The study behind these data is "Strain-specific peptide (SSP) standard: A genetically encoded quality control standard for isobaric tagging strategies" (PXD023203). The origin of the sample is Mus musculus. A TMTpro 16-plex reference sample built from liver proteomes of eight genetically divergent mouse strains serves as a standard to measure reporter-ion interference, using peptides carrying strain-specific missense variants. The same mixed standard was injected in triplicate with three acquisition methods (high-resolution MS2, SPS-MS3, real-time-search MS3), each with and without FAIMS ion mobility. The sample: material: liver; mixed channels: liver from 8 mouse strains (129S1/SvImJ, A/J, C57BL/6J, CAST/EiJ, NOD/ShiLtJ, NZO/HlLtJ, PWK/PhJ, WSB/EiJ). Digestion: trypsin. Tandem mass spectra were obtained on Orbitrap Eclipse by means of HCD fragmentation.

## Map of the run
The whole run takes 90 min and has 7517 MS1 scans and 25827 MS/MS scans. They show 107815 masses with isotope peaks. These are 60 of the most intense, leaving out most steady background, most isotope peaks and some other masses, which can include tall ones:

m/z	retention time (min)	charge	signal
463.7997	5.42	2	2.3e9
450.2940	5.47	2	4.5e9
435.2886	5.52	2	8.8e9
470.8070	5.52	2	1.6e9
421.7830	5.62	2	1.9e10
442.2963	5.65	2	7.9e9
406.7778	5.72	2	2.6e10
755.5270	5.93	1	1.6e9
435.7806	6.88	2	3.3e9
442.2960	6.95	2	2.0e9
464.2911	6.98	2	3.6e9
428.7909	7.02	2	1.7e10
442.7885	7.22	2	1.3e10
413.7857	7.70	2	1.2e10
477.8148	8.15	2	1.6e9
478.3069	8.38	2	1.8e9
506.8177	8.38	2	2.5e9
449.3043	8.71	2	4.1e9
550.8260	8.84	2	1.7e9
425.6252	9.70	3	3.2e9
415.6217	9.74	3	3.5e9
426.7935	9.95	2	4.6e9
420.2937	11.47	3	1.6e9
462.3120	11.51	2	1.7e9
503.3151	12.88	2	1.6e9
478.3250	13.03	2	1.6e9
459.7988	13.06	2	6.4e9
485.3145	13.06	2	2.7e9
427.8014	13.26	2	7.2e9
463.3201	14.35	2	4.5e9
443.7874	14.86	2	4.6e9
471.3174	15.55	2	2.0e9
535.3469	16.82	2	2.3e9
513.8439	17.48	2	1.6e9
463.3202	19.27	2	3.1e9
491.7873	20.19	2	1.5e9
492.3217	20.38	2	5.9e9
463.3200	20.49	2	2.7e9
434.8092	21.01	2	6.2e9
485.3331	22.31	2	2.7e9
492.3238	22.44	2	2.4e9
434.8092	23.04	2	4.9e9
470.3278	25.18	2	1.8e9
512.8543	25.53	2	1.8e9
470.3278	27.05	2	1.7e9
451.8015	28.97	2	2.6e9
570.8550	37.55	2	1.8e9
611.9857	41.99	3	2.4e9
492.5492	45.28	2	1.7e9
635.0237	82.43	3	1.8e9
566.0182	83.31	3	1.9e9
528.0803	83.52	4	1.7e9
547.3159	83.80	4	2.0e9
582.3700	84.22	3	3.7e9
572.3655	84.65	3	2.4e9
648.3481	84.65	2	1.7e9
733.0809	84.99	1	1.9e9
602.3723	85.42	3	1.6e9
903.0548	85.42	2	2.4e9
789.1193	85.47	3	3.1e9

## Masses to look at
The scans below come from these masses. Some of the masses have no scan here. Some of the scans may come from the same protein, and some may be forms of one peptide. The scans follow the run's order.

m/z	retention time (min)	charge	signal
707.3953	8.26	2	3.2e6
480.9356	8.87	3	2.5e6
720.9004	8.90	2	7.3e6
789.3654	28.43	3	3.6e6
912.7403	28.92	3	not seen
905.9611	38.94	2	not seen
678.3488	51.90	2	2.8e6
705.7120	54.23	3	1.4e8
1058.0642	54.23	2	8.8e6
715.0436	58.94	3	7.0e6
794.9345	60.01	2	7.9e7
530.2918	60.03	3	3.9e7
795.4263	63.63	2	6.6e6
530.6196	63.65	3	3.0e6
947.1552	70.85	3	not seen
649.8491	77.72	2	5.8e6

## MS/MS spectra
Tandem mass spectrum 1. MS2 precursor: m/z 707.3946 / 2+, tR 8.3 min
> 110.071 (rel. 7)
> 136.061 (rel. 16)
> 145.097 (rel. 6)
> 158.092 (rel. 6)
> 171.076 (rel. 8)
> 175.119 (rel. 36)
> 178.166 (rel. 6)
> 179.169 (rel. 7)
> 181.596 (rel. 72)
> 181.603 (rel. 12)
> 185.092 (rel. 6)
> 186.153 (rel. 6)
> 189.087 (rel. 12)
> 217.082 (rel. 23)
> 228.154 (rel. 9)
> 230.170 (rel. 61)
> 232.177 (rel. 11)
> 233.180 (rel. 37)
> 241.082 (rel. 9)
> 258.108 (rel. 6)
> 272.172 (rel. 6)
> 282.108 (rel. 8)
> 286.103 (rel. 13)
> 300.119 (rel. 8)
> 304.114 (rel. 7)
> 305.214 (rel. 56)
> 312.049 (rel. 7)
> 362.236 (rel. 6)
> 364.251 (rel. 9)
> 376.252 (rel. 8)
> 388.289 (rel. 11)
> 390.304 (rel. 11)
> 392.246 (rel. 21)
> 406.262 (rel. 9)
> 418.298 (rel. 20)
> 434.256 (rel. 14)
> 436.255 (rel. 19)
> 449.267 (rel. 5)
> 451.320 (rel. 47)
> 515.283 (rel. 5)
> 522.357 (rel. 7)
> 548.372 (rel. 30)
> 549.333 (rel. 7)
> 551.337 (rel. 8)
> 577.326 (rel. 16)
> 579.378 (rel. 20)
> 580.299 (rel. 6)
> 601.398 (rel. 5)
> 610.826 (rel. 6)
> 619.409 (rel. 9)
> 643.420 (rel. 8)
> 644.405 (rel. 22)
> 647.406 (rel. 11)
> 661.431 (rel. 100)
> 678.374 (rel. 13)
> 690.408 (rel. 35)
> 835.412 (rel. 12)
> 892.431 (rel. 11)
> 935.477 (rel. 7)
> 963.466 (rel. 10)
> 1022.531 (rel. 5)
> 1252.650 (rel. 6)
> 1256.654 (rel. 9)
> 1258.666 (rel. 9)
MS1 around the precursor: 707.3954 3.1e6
Fragment assignments:
  451.32 y1
  522.36 y2
  579.38 y3
  392.25 b1
  449.27 b2
  577.33 b3
  835.41 b5
  892.43 b6
  963.47 b7
  690.41 y4-H2O
  364.25 a1
  549.33 a3
  935.48 a7
  258.11 internal-EGA
  305.21 tag ion
Ranking:
* [TMTpro]-SGQQ[Deamidated]EGAK[TMTpro]: 98%
From: Aldehyde dehydrogenase, mitochondrial (Aldh2, P47738)

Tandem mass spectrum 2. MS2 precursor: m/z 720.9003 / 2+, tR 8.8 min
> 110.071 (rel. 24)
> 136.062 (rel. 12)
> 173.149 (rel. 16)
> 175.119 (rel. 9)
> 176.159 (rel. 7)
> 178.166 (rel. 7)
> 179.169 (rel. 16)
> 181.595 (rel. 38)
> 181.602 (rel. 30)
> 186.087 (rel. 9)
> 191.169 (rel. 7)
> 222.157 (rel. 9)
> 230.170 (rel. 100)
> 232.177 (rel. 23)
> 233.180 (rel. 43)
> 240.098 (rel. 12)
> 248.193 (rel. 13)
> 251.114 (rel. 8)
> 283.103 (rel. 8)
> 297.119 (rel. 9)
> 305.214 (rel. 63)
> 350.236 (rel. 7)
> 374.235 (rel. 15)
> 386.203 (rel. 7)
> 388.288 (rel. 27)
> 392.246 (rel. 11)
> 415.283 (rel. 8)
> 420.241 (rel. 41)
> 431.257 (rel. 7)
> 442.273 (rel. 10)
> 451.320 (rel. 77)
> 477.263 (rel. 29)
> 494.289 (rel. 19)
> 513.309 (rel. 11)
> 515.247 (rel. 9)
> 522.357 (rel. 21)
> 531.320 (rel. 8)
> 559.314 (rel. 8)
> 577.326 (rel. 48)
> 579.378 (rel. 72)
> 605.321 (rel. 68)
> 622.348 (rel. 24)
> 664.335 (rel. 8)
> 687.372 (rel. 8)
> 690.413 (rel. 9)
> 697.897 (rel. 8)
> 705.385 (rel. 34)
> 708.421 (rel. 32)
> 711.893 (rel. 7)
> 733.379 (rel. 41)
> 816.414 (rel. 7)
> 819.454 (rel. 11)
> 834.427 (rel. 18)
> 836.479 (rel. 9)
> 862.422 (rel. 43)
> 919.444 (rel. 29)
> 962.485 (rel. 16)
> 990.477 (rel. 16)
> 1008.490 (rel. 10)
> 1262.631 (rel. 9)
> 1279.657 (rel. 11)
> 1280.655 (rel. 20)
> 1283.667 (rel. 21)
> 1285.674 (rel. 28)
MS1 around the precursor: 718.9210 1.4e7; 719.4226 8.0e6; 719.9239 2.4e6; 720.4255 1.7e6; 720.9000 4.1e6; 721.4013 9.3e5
Relative to scan 1, this peptide measures about 27.01 Da heavier. Shared peaks include scan 1's y1, y2 and y3. Moved by the same mass: that scan's b5 to 862.42, b6 to 919.44, b7 to 990.48.
Fragment assignments:
  451.32 y1
  522.36 y2
  579.38 y3
  708.42 y4
  836.48 y5
  420.24 b1
  477.26 b2
  605.32 b3
  733.38 b4
  862.42 b5
  919.44 b6
  990.48 b7
  690.41 y4-H2O
  819.45 y5-NH3
  392.25 a1
  577.33 a3
  705.39 a4
  834.43 a5
  962.49 a7
  711.89 precursor-H2O++
  186.09 internal-GQ
  305.21 tag ion
Ranking:
* [TMTpro]-S[Formyl]GQQEGAK[TMTpro]: 85%
From: Aldehyde dehydrogenase, mitochondrial (Aldh2, P47738)

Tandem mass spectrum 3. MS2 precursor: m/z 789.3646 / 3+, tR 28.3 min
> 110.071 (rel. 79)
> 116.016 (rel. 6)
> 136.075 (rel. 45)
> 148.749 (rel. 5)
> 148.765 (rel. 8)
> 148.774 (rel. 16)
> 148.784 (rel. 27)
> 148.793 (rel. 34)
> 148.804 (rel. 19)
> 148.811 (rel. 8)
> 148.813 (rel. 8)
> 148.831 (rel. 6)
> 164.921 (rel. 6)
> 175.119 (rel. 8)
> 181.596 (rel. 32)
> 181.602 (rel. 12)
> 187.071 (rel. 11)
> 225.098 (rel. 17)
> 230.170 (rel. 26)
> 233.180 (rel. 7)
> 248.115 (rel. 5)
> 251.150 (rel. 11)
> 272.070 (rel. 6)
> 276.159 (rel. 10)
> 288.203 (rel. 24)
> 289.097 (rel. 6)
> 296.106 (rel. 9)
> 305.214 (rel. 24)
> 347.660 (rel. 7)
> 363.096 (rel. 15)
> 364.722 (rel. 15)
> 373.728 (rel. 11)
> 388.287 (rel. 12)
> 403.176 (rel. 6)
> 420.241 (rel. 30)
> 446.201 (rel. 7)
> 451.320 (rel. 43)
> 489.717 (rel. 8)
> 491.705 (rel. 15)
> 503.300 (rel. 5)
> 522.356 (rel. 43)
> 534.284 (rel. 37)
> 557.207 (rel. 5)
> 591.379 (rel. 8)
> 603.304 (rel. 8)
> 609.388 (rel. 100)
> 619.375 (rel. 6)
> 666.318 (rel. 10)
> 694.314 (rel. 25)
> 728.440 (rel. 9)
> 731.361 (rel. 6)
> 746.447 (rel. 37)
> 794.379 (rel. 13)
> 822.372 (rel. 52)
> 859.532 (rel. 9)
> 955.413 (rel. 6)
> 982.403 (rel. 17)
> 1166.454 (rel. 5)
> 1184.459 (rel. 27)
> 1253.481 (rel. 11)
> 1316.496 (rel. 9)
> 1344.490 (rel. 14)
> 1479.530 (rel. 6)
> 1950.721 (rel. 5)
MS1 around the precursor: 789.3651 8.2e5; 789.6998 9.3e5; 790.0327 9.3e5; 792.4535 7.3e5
Fragment assignments:
  451.32 y1
  522.36 y2
  609.39 y3
  746.45 y4
  373.73 y4++
  859.53 y5
  420.24 b1
  534.28 b2
  694.31 b3
  822.37 b4
  982.40 b5
  1184.46 b7
  1344.49 b8
  591.38 y3-H2O
  728.44 y4-H2O
  364.72 y4-H2O++
  1166.45 b7-H2O
  666.32 a3
  794.38 a4
  1316.50 a8
  225.10 internal-HS
  251.15 internal-LH
  289.10 internal-C[Carbamidomethyl]Q
  363.10 internal-C[Carbamidomethyl]SD
  110.07 immonium H
  136.08 immonium Y
  305.21 tag ion
Ranking:
* [TMTpro]-DNC[Carbamidomethyl]QC[Carbamidomethyl]SDC[Carbamidomethyl]YLHSAK[TMTpro]: 99%
From: Gamma-butyrobetaine dioxygenase (Bbox1, Q924Y0)

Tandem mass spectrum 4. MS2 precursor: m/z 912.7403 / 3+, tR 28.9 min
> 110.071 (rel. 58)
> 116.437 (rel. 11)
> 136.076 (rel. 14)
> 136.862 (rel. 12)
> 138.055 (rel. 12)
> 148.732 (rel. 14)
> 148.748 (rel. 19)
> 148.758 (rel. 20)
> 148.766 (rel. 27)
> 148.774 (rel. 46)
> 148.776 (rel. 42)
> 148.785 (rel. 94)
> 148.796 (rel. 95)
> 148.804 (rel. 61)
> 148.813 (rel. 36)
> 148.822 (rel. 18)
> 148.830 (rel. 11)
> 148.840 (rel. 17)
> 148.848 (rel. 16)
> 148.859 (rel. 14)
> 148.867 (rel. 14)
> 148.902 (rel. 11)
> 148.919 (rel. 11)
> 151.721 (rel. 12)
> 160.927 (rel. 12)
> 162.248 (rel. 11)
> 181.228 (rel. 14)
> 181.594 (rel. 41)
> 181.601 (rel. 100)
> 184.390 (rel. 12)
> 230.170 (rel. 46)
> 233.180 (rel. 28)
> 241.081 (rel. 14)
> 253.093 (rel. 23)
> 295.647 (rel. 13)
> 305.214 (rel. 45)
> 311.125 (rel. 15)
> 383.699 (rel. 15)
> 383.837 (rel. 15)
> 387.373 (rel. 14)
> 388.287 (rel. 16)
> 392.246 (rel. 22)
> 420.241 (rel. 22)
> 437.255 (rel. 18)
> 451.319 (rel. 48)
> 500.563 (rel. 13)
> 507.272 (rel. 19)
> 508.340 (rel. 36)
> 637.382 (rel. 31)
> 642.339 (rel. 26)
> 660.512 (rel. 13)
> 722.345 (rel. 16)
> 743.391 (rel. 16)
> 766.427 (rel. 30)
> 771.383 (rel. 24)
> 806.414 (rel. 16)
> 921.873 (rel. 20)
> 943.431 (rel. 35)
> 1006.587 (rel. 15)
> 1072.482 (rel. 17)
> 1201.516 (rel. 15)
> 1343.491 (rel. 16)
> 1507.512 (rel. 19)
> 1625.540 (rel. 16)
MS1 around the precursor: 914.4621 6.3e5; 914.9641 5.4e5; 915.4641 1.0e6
Fragment assignments:
  451.32 y1
  508.34 y2
  637.38 y3
  766.43 y4
  392.25 b1
  642.34 b3
  771.38 b4
  943.43 b6
  1072.48 b7
  1201.52 b8
  921.87 b13++
  507.27 y6-H2O++
  743.39 a4
  110.07 immonium H
  136.08 immonium Y
  305.21 tag ion
Ranking:
* [TMTpro]-SSYEGDEEEEMDHQEEGK[TMTpro]: 99%
From: Ubiquitin carboxyl-terminal hydrolase 4 (Usp4, P35123)

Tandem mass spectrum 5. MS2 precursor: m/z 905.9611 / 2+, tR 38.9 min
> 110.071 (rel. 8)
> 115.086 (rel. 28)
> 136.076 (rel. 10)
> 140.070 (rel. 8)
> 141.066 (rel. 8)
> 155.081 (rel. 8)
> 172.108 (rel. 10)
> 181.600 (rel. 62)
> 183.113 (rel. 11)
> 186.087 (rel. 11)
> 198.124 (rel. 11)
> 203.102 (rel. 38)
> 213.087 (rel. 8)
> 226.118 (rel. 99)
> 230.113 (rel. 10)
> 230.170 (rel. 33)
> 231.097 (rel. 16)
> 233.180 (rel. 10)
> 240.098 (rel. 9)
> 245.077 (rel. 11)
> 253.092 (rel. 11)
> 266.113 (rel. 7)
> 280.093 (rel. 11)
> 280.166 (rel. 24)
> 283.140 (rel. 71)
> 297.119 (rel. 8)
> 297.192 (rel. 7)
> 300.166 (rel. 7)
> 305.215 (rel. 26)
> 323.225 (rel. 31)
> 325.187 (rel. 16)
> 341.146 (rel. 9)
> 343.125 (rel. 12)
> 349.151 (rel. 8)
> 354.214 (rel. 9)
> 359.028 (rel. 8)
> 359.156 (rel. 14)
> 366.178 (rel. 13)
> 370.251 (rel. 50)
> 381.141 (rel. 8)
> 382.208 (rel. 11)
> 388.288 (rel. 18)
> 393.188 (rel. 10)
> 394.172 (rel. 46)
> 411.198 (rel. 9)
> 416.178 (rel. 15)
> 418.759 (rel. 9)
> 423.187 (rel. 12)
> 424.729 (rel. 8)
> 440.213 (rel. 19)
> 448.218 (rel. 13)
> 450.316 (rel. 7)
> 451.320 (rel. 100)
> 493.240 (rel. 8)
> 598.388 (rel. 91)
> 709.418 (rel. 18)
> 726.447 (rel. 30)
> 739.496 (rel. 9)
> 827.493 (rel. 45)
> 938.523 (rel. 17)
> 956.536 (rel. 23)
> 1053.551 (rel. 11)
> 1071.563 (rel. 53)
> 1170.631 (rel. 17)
Fragment assignments:
  451.32 y1
  598.39 y2
  726.45 y3
  827.49 y4
  956.54 y5
  1071.56 y6
  1170.63 y7
  231.10 b2
  359.16 b3
  416.18 b4
  709.42 y3-NH3
  938.52 y5-H2O
  1053.55 y6-H2O
  213.09 b2-H2O
  341.15 b3-H2O
  203.10 a2
  283.14 internal-QGP
  325.19 internal-PQV
  382.21 internal-GPQV
  411.20 internal-QGPQ
  440.21 internal-PQVD
  305.22 tag ion
Ranking:
* TEQGPQVDETQFK[TMTpro]: 99%
From: Aldehyde dehydrogenase, mitochondrial (Aldh2, P47738)

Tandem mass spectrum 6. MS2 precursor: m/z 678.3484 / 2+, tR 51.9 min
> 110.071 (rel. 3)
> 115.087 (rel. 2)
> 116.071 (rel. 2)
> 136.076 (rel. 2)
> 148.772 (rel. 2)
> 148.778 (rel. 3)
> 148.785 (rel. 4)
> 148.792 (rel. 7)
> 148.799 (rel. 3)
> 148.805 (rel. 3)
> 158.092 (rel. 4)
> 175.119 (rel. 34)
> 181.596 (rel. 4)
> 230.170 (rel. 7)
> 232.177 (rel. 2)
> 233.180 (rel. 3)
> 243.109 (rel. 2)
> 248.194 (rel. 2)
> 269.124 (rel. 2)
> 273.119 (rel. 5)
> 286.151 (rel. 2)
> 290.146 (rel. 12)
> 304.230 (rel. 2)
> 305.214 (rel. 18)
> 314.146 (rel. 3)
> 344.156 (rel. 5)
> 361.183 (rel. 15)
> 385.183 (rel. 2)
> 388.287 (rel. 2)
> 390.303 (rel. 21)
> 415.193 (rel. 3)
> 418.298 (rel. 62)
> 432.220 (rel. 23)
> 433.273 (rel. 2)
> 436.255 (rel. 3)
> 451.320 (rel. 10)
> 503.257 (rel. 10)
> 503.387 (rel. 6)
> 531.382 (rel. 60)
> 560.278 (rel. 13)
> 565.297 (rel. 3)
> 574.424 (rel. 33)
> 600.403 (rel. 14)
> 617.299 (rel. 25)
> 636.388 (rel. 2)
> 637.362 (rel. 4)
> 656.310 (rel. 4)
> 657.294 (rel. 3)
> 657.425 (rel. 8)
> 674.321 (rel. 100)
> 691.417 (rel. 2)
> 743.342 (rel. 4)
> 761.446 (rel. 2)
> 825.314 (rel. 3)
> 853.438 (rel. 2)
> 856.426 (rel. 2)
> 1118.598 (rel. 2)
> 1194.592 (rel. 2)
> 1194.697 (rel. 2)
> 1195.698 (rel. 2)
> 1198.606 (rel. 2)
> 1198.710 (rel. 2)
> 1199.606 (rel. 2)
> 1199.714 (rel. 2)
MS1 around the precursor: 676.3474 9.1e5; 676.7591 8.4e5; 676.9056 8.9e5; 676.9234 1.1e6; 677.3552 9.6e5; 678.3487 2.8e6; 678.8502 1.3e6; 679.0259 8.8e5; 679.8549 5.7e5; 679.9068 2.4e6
Fragment assignments:
  175.12 y1
  290.15 y2
  361.18 y3
  432.22 y4
  503.26 y5
  560.28 y6
  617.30 y7
  674.32 y8
  825.31 y9
  418.30 b1
  531.38 b2
  853.44 b6
  158.09 y1-NH3
  273.12 y2-NH3
  344.16 y3-NH3
  415.19 y4-NH3
  656.31 y8-H2O
  657.29 y8-NH3
  390.30 a1
  503.39 a2
  243.11 internal-GGGA
  305.21 tag ion
Ranking:
* [TMTpro]-LLC[Trioxidation]GGGAAADR: 90%
From: Aldehyde dehydrogenase, mitochondrial (Aldh2, P47738)

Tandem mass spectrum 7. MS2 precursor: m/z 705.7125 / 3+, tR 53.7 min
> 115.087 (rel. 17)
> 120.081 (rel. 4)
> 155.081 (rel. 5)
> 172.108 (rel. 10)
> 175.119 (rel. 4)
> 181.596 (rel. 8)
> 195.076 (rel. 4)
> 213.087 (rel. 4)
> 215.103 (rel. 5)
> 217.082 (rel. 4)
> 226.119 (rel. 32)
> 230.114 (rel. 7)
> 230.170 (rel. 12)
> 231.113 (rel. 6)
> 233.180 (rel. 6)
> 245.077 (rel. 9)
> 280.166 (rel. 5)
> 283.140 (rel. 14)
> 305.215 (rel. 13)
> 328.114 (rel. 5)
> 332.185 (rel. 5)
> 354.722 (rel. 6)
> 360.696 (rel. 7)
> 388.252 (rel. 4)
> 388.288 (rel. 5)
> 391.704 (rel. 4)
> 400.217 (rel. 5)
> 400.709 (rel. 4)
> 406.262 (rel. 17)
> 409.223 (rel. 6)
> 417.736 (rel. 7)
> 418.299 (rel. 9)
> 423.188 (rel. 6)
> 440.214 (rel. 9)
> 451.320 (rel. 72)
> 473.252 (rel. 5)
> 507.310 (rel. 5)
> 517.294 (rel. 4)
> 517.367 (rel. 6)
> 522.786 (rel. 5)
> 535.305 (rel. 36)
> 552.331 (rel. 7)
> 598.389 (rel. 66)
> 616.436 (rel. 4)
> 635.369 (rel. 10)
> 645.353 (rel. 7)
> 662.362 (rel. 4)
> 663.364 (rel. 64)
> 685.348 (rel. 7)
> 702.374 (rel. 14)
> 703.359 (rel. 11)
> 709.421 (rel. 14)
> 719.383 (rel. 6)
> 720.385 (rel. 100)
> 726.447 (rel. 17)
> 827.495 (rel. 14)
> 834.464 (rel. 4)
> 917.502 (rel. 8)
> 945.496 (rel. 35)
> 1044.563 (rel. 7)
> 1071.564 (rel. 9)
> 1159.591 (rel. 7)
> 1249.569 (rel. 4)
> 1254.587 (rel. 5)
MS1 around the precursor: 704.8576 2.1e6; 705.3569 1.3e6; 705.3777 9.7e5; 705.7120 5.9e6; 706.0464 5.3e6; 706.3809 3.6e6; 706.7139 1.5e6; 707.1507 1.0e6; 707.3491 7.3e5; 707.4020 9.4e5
Compared with scan 5, this peptide measures about 304.21 Da heavier. Shared peaks include scan 5's y1, y2, y3, y4 and y6. Moved by the same mass: that scan's b2 to 535.31, b3 to 663.36, b4 to 720.39.
Fragment assignments:
  451.32 y1
  598.39 y2
  726.45 y3
  827.50 y4
  1071.56 y6
  406.26 b1
  535.31 b2
  663.36 b3
  720.39 b4
  945.50 b6
  1044.56 b7
  1159.59 b8
  709.42 y3-NH3
  517.29 b2-H2O
  645.35 b3-H2O
  702.37 b4-H2O
  703.36 b4-NH3
  507.31 a2
  635.37 a3
  917.50 a6
  155.08 internal-GP
  215.10 internal-VD
  217.08 internal-DE-CO
  226.12 internal-PQ
  230.11 internal-TQ
  245.08 internal-DE
  283.14 internal-QGP
  440.21 internal-PQVD
  120.08 immonium F
  305.22 tag ion
Ranking:
* [TMTpro]-TEQGPQVDETQFK[TMTpro]: 99%
From: Aldehyde dehydrogenase, mitochondrial (Aldh2, P47738)

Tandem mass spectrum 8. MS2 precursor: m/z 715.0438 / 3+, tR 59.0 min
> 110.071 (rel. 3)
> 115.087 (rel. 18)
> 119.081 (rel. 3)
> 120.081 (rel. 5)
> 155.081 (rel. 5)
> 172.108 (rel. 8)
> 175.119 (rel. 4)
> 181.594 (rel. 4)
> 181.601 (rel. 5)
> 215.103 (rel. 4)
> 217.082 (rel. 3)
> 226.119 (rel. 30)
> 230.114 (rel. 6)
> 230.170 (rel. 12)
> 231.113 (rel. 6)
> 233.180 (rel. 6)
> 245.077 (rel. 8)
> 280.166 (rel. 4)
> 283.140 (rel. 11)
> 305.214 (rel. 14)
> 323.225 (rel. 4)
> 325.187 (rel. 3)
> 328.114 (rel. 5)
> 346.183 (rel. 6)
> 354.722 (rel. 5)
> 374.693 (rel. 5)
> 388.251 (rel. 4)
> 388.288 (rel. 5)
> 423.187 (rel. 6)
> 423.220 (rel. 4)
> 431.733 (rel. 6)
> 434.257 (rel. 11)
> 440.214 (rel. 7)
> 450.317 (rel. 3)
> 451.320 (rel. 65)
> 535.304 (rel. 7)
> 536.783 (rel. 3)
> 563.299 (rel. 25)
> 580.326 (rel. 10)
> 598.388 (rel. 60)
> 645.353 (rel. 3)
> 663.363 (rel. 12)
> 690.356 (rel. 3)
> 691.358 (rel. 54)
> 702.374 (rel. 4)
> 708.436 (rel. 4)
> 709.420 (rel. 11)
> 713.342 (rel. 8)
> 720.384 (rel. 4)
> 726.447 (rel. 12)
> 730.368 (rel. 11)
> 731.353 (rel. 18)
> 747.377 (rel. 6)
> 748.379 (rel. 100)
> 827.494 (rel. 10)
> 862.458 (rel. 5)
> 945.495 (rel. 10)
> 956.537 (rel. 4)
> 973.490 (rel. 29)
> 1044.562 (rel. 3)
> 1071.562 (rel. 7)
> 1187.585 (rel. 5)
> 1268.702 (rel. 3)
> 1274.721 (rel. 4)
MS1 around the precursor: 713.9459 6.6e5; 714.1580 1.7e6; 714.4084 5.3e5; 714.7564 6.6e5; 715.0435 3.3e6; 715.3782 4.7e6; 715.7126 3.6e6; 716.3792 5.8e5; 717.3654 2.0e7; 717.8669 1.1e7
Against scan 7, the neutral mass is about 27.99 Da heavier. Shared peaks include scan 7's y1, y2, y3, y4 and y6. Moved by the same mass: scan 7's b1 to 434.26, b2 to 563.30, b3 to 691.36, b4 to 748.38, b6 to 973.49.
Fragment assignments:
  451.32 y1
  598.39 y2
  726.45 y3
  827.49 y4
  956.54 y5
  1071.56 y6
  434.26 b1
  563.30 b2
  691.36 b3
  748.38 b4
  973.49 b6
  1187.59 b8
  708.44 y3-H2O
  709.42 y3-NH3
  730.37 b4-H2O
  731.35 b4-NH3
  535.30 a2
  663.36 a3
  720.38 a4
  945.50 a6
  155.08 internal-GP
  215.10 internal-VD
  217.08 internal-DE-CO
  226.12 internal-PQ
  230.11 internal-TQ
  245.08 internal-DE
  283.14 internal-QGP
  325.19 internal-PQV
  440.21 internal-PQVD
  120.08 immonium F
  305.21 tag ion
Ranking:
* [TMTpro]-T[Formyl]EQGPQVDETQFK[TMTpro]: 90%
From: Aldehyde dehydrogenase, mitochondrial (Aldh2, P47738)

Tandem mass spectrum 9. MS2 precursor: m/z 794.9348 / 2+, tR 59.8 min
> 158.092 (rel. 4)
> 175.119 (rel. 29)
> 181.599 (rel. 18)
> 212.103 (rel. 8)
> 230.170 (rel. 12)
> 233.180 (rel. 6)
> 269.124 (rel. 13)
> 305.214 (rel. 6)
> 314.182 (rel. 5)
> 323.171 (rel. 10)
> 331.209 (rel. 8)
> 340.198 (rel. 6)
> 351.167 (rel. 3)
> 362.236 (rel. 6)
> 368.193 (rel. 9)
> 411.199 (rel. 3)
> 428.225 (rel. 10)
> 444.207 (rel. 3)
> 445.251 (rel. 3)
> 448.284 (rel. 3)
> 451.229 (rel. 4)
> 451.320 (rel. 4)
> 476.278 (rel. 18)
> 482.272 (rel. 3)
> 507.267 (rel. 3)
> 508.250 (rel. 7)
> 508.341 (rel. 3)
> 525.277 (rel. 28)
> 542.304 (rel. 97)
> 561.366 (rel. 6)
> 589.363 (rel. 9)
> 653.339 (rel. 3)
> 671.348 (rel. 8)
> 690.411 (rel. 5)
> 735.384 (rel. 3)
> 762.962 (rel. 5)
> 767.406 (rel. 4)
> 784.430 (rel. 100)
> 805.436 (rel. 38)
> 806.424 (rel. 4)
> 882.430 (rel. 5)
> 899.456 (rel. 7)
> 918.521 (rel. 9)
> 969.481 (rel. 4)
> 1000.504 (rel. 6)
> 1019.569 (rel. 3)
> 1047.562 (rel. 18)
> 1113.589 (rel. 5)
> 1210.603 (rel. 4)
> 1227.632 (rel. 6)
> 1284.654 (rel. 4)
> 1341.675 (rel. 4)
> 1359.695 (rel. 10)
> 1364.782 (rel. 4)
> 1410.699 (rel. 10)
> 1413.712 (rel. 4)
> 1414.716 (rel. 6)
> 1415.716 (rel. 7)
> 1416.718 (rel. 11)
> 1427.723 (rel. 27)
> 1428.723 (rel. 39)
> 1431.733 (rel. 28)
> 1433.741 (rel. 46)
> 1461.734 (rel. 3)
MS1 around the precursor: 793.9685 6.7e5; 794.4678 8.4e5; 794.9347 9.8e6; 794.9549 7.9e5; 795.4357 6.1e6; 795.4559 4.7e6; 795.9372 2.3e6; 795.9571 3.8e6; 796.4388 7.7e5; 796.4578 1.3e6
Fragment assignments:
  175.12 y1
  331.21 y3
  445.25 y4
  542.30 y5
  671.35 y6
  784.43 y7
  899.46 y8
  1000.50 y9
  1113.59 y10
  1227.63 y11
  362.24 b1
  476.28 b2
  589.36 b3
  690.41 b4
  805.44 b5
  918.52 b6
  1047.56 b7
  158.09 y1-NH3
  314.18 y3-NH3
  428.23 y4-NH3
  525.28 y5-NH3
  653.34 y6-H2O
  767.41 y7-NH3
  882.43 y8-NH3
  1210.60 y11-NH3
  448.28 a2
  561.37 a3
  1019.57 a7
  212.10 internal-PN
  269.12 internal-PNG
  368.19 internal-PNGV
  444.21 internal-NLTD
  305.21 tag ion
Ranking:
* [TMTpro]-GNLTDLEPNGVR: 99%
From: 4-hydroxyphenylpyruvate dioxygenase (Hpd, P49429)

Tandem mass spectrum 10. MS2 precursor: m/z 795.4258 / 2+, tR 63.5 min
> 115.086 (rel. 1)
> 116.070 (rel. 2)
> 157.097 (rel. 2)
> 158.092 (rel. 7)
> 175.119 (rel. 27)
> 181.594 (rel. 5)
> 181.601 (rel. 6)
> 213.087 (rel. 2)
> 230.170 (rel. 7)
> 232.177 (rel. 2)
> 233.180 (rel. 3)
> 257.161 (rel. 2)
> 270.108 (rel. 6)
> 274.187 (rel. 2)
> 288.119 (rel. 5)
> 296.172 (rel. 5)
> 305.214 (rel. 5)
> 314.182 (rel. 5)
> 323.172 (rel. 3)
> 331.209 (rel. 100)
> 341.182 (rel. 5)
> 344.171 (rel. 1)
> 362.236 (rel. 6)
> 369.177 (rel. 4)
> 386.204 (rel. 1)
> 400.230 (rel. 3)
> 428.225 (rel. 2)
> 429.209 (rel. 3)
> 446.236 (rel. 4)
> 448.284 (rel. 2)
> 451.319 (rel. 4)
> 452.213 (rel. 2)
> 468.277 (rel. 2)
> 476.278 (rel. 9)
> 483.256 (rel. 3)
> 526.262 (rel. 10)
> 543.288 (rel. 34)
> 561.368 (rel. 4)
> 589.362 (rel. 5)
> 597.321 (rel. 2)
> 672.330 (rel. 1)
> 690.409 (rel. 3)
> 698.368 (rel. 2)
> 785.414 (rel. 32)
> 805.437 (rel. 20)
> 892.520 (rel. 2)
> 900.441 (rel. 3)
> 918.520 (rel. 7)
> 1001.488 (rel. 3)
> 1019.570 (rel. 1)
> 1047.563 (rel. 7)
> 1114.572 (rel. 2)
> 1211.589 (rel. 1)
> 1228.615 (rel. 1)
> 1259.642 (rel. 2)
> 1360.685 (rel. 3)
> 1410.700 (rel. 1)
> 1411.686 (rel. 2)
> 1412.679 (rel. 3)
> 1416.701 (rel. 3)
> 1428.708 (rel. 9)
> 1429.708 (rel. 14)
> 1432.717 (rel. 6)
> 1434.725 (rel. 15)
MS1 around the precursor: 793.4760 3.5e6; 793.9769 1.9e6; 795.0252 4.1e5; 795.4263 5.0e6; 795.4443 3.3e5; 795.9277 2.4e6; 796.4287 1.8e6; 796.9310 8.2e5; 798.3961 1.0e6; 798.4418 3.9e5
Relative to scan 9, this peptide measures about 0.98 Da heavier. Shared peaks include that scan's b2, b3, b4, b5, b6, b7, y1 and y3. Moved by the same mass: scan 9's y4 to 446.24, y5 to 543.29, y6 to 672.33, y7 to 785.41, y8 to 900.44.
Fragment assignments:
  175.12 y1
  274.19 y2
  331.21 y3
  446.24 y4
  543.29 y5
  672.33 y6
  785.41 y7
  900.44 y8
  1001.49 y9
  1114.57 y10
  1228.62 y11
  362.24 b1
  476.28 b2
  589.36 b3
  690.41 b4
  805.44 b5
  918.52 b6
  1047.56 b7
  1259.64 b9
  158.09 y1-NH3
  257.16 y2-NH3
  314.18 y3-NH3
  428.23 y4-H2O
  429.21 y4-NH3
  526.26 y5-NH3
  1211.59 y11-NH3
  448.28 a2
  561.37 a3
  1019.57 a7
  157.10 internal-GV
  213.09 internal-PN[Deamidated]
  270.11 internal-PN[Deamidated]G
  369.18 internal-PN[Deamidated]GV
  305.21 tag ion
Ranking:
* [TMTpro]-GNLTDLEPN[Deamidated]GVR: 99%
From: 4-hydroxyphenylpyruvate dioxygenase (Hpd, P49429)

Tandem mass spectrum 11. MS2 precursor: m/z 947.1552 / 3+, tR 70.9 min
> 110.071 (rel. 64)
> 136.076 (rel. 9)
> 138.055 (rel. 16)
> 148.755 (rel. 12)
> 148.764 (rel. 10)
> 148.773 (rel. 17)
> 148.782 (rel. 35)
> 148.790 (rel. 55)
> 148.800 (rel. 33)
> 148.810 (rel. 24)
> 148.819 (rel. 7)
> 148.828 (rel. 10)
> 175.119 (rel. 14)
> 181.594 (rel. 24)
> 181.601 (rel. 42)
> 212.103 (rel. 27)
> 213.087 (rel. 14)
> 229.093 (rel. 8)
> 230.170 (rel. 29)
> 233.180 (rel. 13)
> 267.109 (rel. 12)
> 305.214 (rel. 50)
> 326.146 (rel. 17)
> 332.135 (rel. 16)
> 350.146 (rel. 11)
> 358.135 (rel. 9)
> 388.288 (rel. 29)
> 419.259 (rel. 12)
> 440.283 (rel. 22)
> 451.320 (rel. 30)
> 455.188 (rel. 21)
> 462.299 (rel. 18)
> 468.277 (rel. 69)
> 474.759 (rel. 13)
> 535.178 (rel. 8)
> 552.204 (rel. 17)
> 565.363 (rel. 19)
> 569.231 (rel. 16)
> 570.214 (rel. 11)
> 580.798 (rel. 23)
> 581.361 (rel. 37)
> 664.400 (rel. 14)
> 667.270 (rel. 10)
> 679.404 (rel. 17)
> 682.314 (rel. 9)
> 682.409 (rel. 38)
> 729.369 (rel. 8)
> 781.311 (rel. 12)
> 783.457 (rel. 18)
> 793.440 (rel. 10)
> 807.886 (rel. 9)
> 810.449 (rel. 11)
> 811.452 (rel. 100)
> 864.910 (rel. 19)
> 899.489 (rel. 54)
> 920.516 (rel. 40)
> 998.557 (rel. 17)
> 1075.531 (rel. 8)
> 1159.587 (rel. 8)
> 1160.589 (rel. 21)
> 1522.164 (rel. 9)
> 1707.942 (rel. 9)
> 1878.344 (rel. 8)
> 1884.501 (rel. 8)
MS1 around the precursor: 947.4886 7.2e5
Fragment assignments:
  451.32 y1
  565.36 y2
  679.40 y3
  899.49 y5
  998.56 y6
  468.28 b1
  581.36 b2
  682.41 b3
  811.45 b4
  474.76 b5++
  1160.59 b7
  580.80 b7++
  807.89 b11++
  864.91 b12++
  664.40 b3-H2O
  793.44 b4-H2O
  440.28 a1
  783.46 a4
  212.10 internal-PN
  213.09 internal-PD
  229.09 internal-NN
  267.11 internal-EH
  326.15 internal-PNN
  350.15 internal-HPD
  358.14 internal-NNE
  455.19 internal-PNNE
  569.23 internal-PNNEN
  667.27 internal-PDPNNE
  682.31 internal-PNNENI
  110.07 immonium H
  136.08 immonium Y
  305.21 tag ion
Ranking:
* [TMTpro]-YLTEHPDPNNENIVGYNNK[TMTpro]: 99%
From: Pre-mRNA-processing-splicing factor 8 (Prpf8, Q99PV0)

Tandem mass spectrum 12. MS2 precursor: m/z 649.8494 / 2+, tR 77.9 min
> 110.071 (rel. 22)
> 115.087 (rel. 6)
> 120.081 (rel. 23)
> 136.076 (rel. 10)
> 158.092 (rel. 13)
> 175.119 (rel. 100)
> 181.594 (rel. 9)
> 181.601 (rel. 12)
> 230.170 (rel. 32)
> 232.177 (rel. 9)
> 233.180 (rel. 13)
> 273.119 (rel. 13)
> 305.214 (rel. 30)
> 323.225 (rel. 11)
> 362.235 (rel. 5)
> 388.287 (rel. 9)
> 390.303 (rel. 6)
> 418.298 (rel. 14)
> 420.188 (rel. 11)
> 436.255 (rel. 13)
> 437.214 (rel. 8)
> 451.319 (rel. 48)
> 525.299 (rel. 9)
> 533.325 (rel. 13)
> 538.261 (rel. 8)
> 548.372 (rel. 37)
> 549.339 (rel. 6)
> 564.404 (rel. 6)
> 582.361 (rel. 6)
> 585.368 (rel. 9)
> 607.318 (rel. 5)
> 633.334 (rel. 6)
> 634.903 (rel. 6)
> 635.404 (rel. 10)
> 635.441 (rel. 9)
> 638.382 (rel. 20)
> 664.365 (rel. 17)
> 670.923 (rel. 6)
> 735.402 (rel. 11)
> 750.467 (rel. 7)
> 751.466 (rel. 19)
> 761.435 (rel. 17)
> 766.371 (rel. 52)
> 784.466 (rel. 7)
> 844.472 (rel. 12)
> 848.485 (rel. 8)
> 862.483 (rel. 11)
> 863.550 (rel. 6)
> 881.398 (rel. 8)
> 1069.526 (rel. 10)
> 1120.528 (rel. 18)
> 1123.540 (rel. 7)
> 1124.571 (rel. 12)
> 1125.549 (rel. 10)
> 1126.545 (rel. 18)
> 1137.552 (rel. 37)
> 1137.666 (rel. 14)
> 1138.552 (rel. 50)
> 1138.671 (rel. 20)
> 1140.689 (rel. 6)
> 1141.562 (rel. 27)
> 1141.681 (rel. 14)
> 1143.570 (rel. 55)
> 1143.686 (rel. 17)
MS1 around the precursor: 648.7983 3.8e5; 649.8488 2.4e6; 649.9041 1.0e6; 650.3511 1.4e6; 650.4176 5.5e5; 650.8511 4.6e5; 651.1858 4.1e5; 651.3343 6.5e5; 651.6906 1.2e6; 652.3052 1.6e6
Fragment assignments:
  175.12 y1
  437.21 y3
  538.26 y4
  766.37 y6
  881.40 y7
  418.30 b1
  533.33 b2
  761.44 b4
  862.48 b5
  1124.57 b7
  158.09 y1-NH3
  273.12 y2-NH3
  420.19 y3-NH3
  633.33 y5-H2O
  844.47 b5-H2O
  390.30 a1
  120.08 immonium F
  305.21 tag ion
Ranking:
* [TMTpro]-IDDLTFDR: 98%
From: Gamma-butyrobetaine dioxygenase (Bbox1, Q924Y0)

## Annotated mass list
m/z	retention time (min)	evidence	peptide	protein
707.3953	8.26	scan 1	[TMTpro]-SGQQ[Deamidated]EGAK[TMTpro]	Aldh2
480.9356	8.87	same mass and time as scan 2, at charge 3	[TMTpro]-S[Formyl]GQQEGAK[TMTpro]	Aldh2
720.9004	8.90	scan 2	[TMTpro]-S[Formyl]GQQEGAK[TMTpro]	Aldh2
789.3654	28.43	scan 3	[TMTpro]-DNC[Carbamidomethyl]QC[Carbamidomethyl]SDC[Carbamidomethyl]YLHSAK[TMTpro]	Bbox1
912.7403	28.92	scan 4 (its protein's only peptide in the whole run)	[TMTpro]-SSYEGDEEEEMDHQEEGK[TMTpro]	Usp4 (rests on one peptide)
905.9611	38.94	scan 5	TEQGPQVDETQFK[TMTpro]	Aldh2
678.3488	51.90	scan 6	[TMTpro]-LLC[Trioxidation]GGGAAADR	Aldh2
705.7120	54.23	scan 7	[TMTpro]-TEQGPQVDETQFK[TMTpro]	Aldh2
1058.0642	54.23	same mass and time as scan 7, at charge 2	[TMTpro]-TEQGPQVDETQFK[TMTpro]	Aldh2
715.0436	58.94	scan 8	[TMTpro]-T[Formyl]EQGPQVDETQFK[TMTpro]	Aldh2
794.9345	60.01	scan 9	[TMTpro]-GNLTDLEPNGVR	Hpd
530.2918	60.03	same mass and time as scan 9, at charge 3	[TMTpro]-GNLTDLEPNGVR	Hpd
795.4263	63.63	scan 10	[TMTpro]-GNLTDLEPN[Deamidated]GVR	Hpd
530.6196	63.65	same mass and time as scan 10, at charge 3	[TMTpro]-GNLTDLEPN[Deamidated]GVR	Hpd
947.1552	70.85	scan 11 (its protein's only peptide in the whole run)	[TMTpro]-YLTEHPDPNNENIVGYNNK[TMTpro]	Prpf8 (rests on one peptide)
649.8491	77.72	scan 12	[TMTpro]-IDDLTFDR	Bbox1

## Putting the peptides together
- Scans 1, 2, 5, 6, 7 and 8: 3 peptides of Aldehyde dehydrogenase, mitochondrial (Aldh2, P47738). These scans cover residues 358-370 and 378-396 of its 519 residues.
- Scans 3 and 12: 2 peptides of Gamma-butyrobetaine dioxygenase (Bbox1, Q924Y0). These scans cover residues 36-49 and 64-71 of its 387 residues.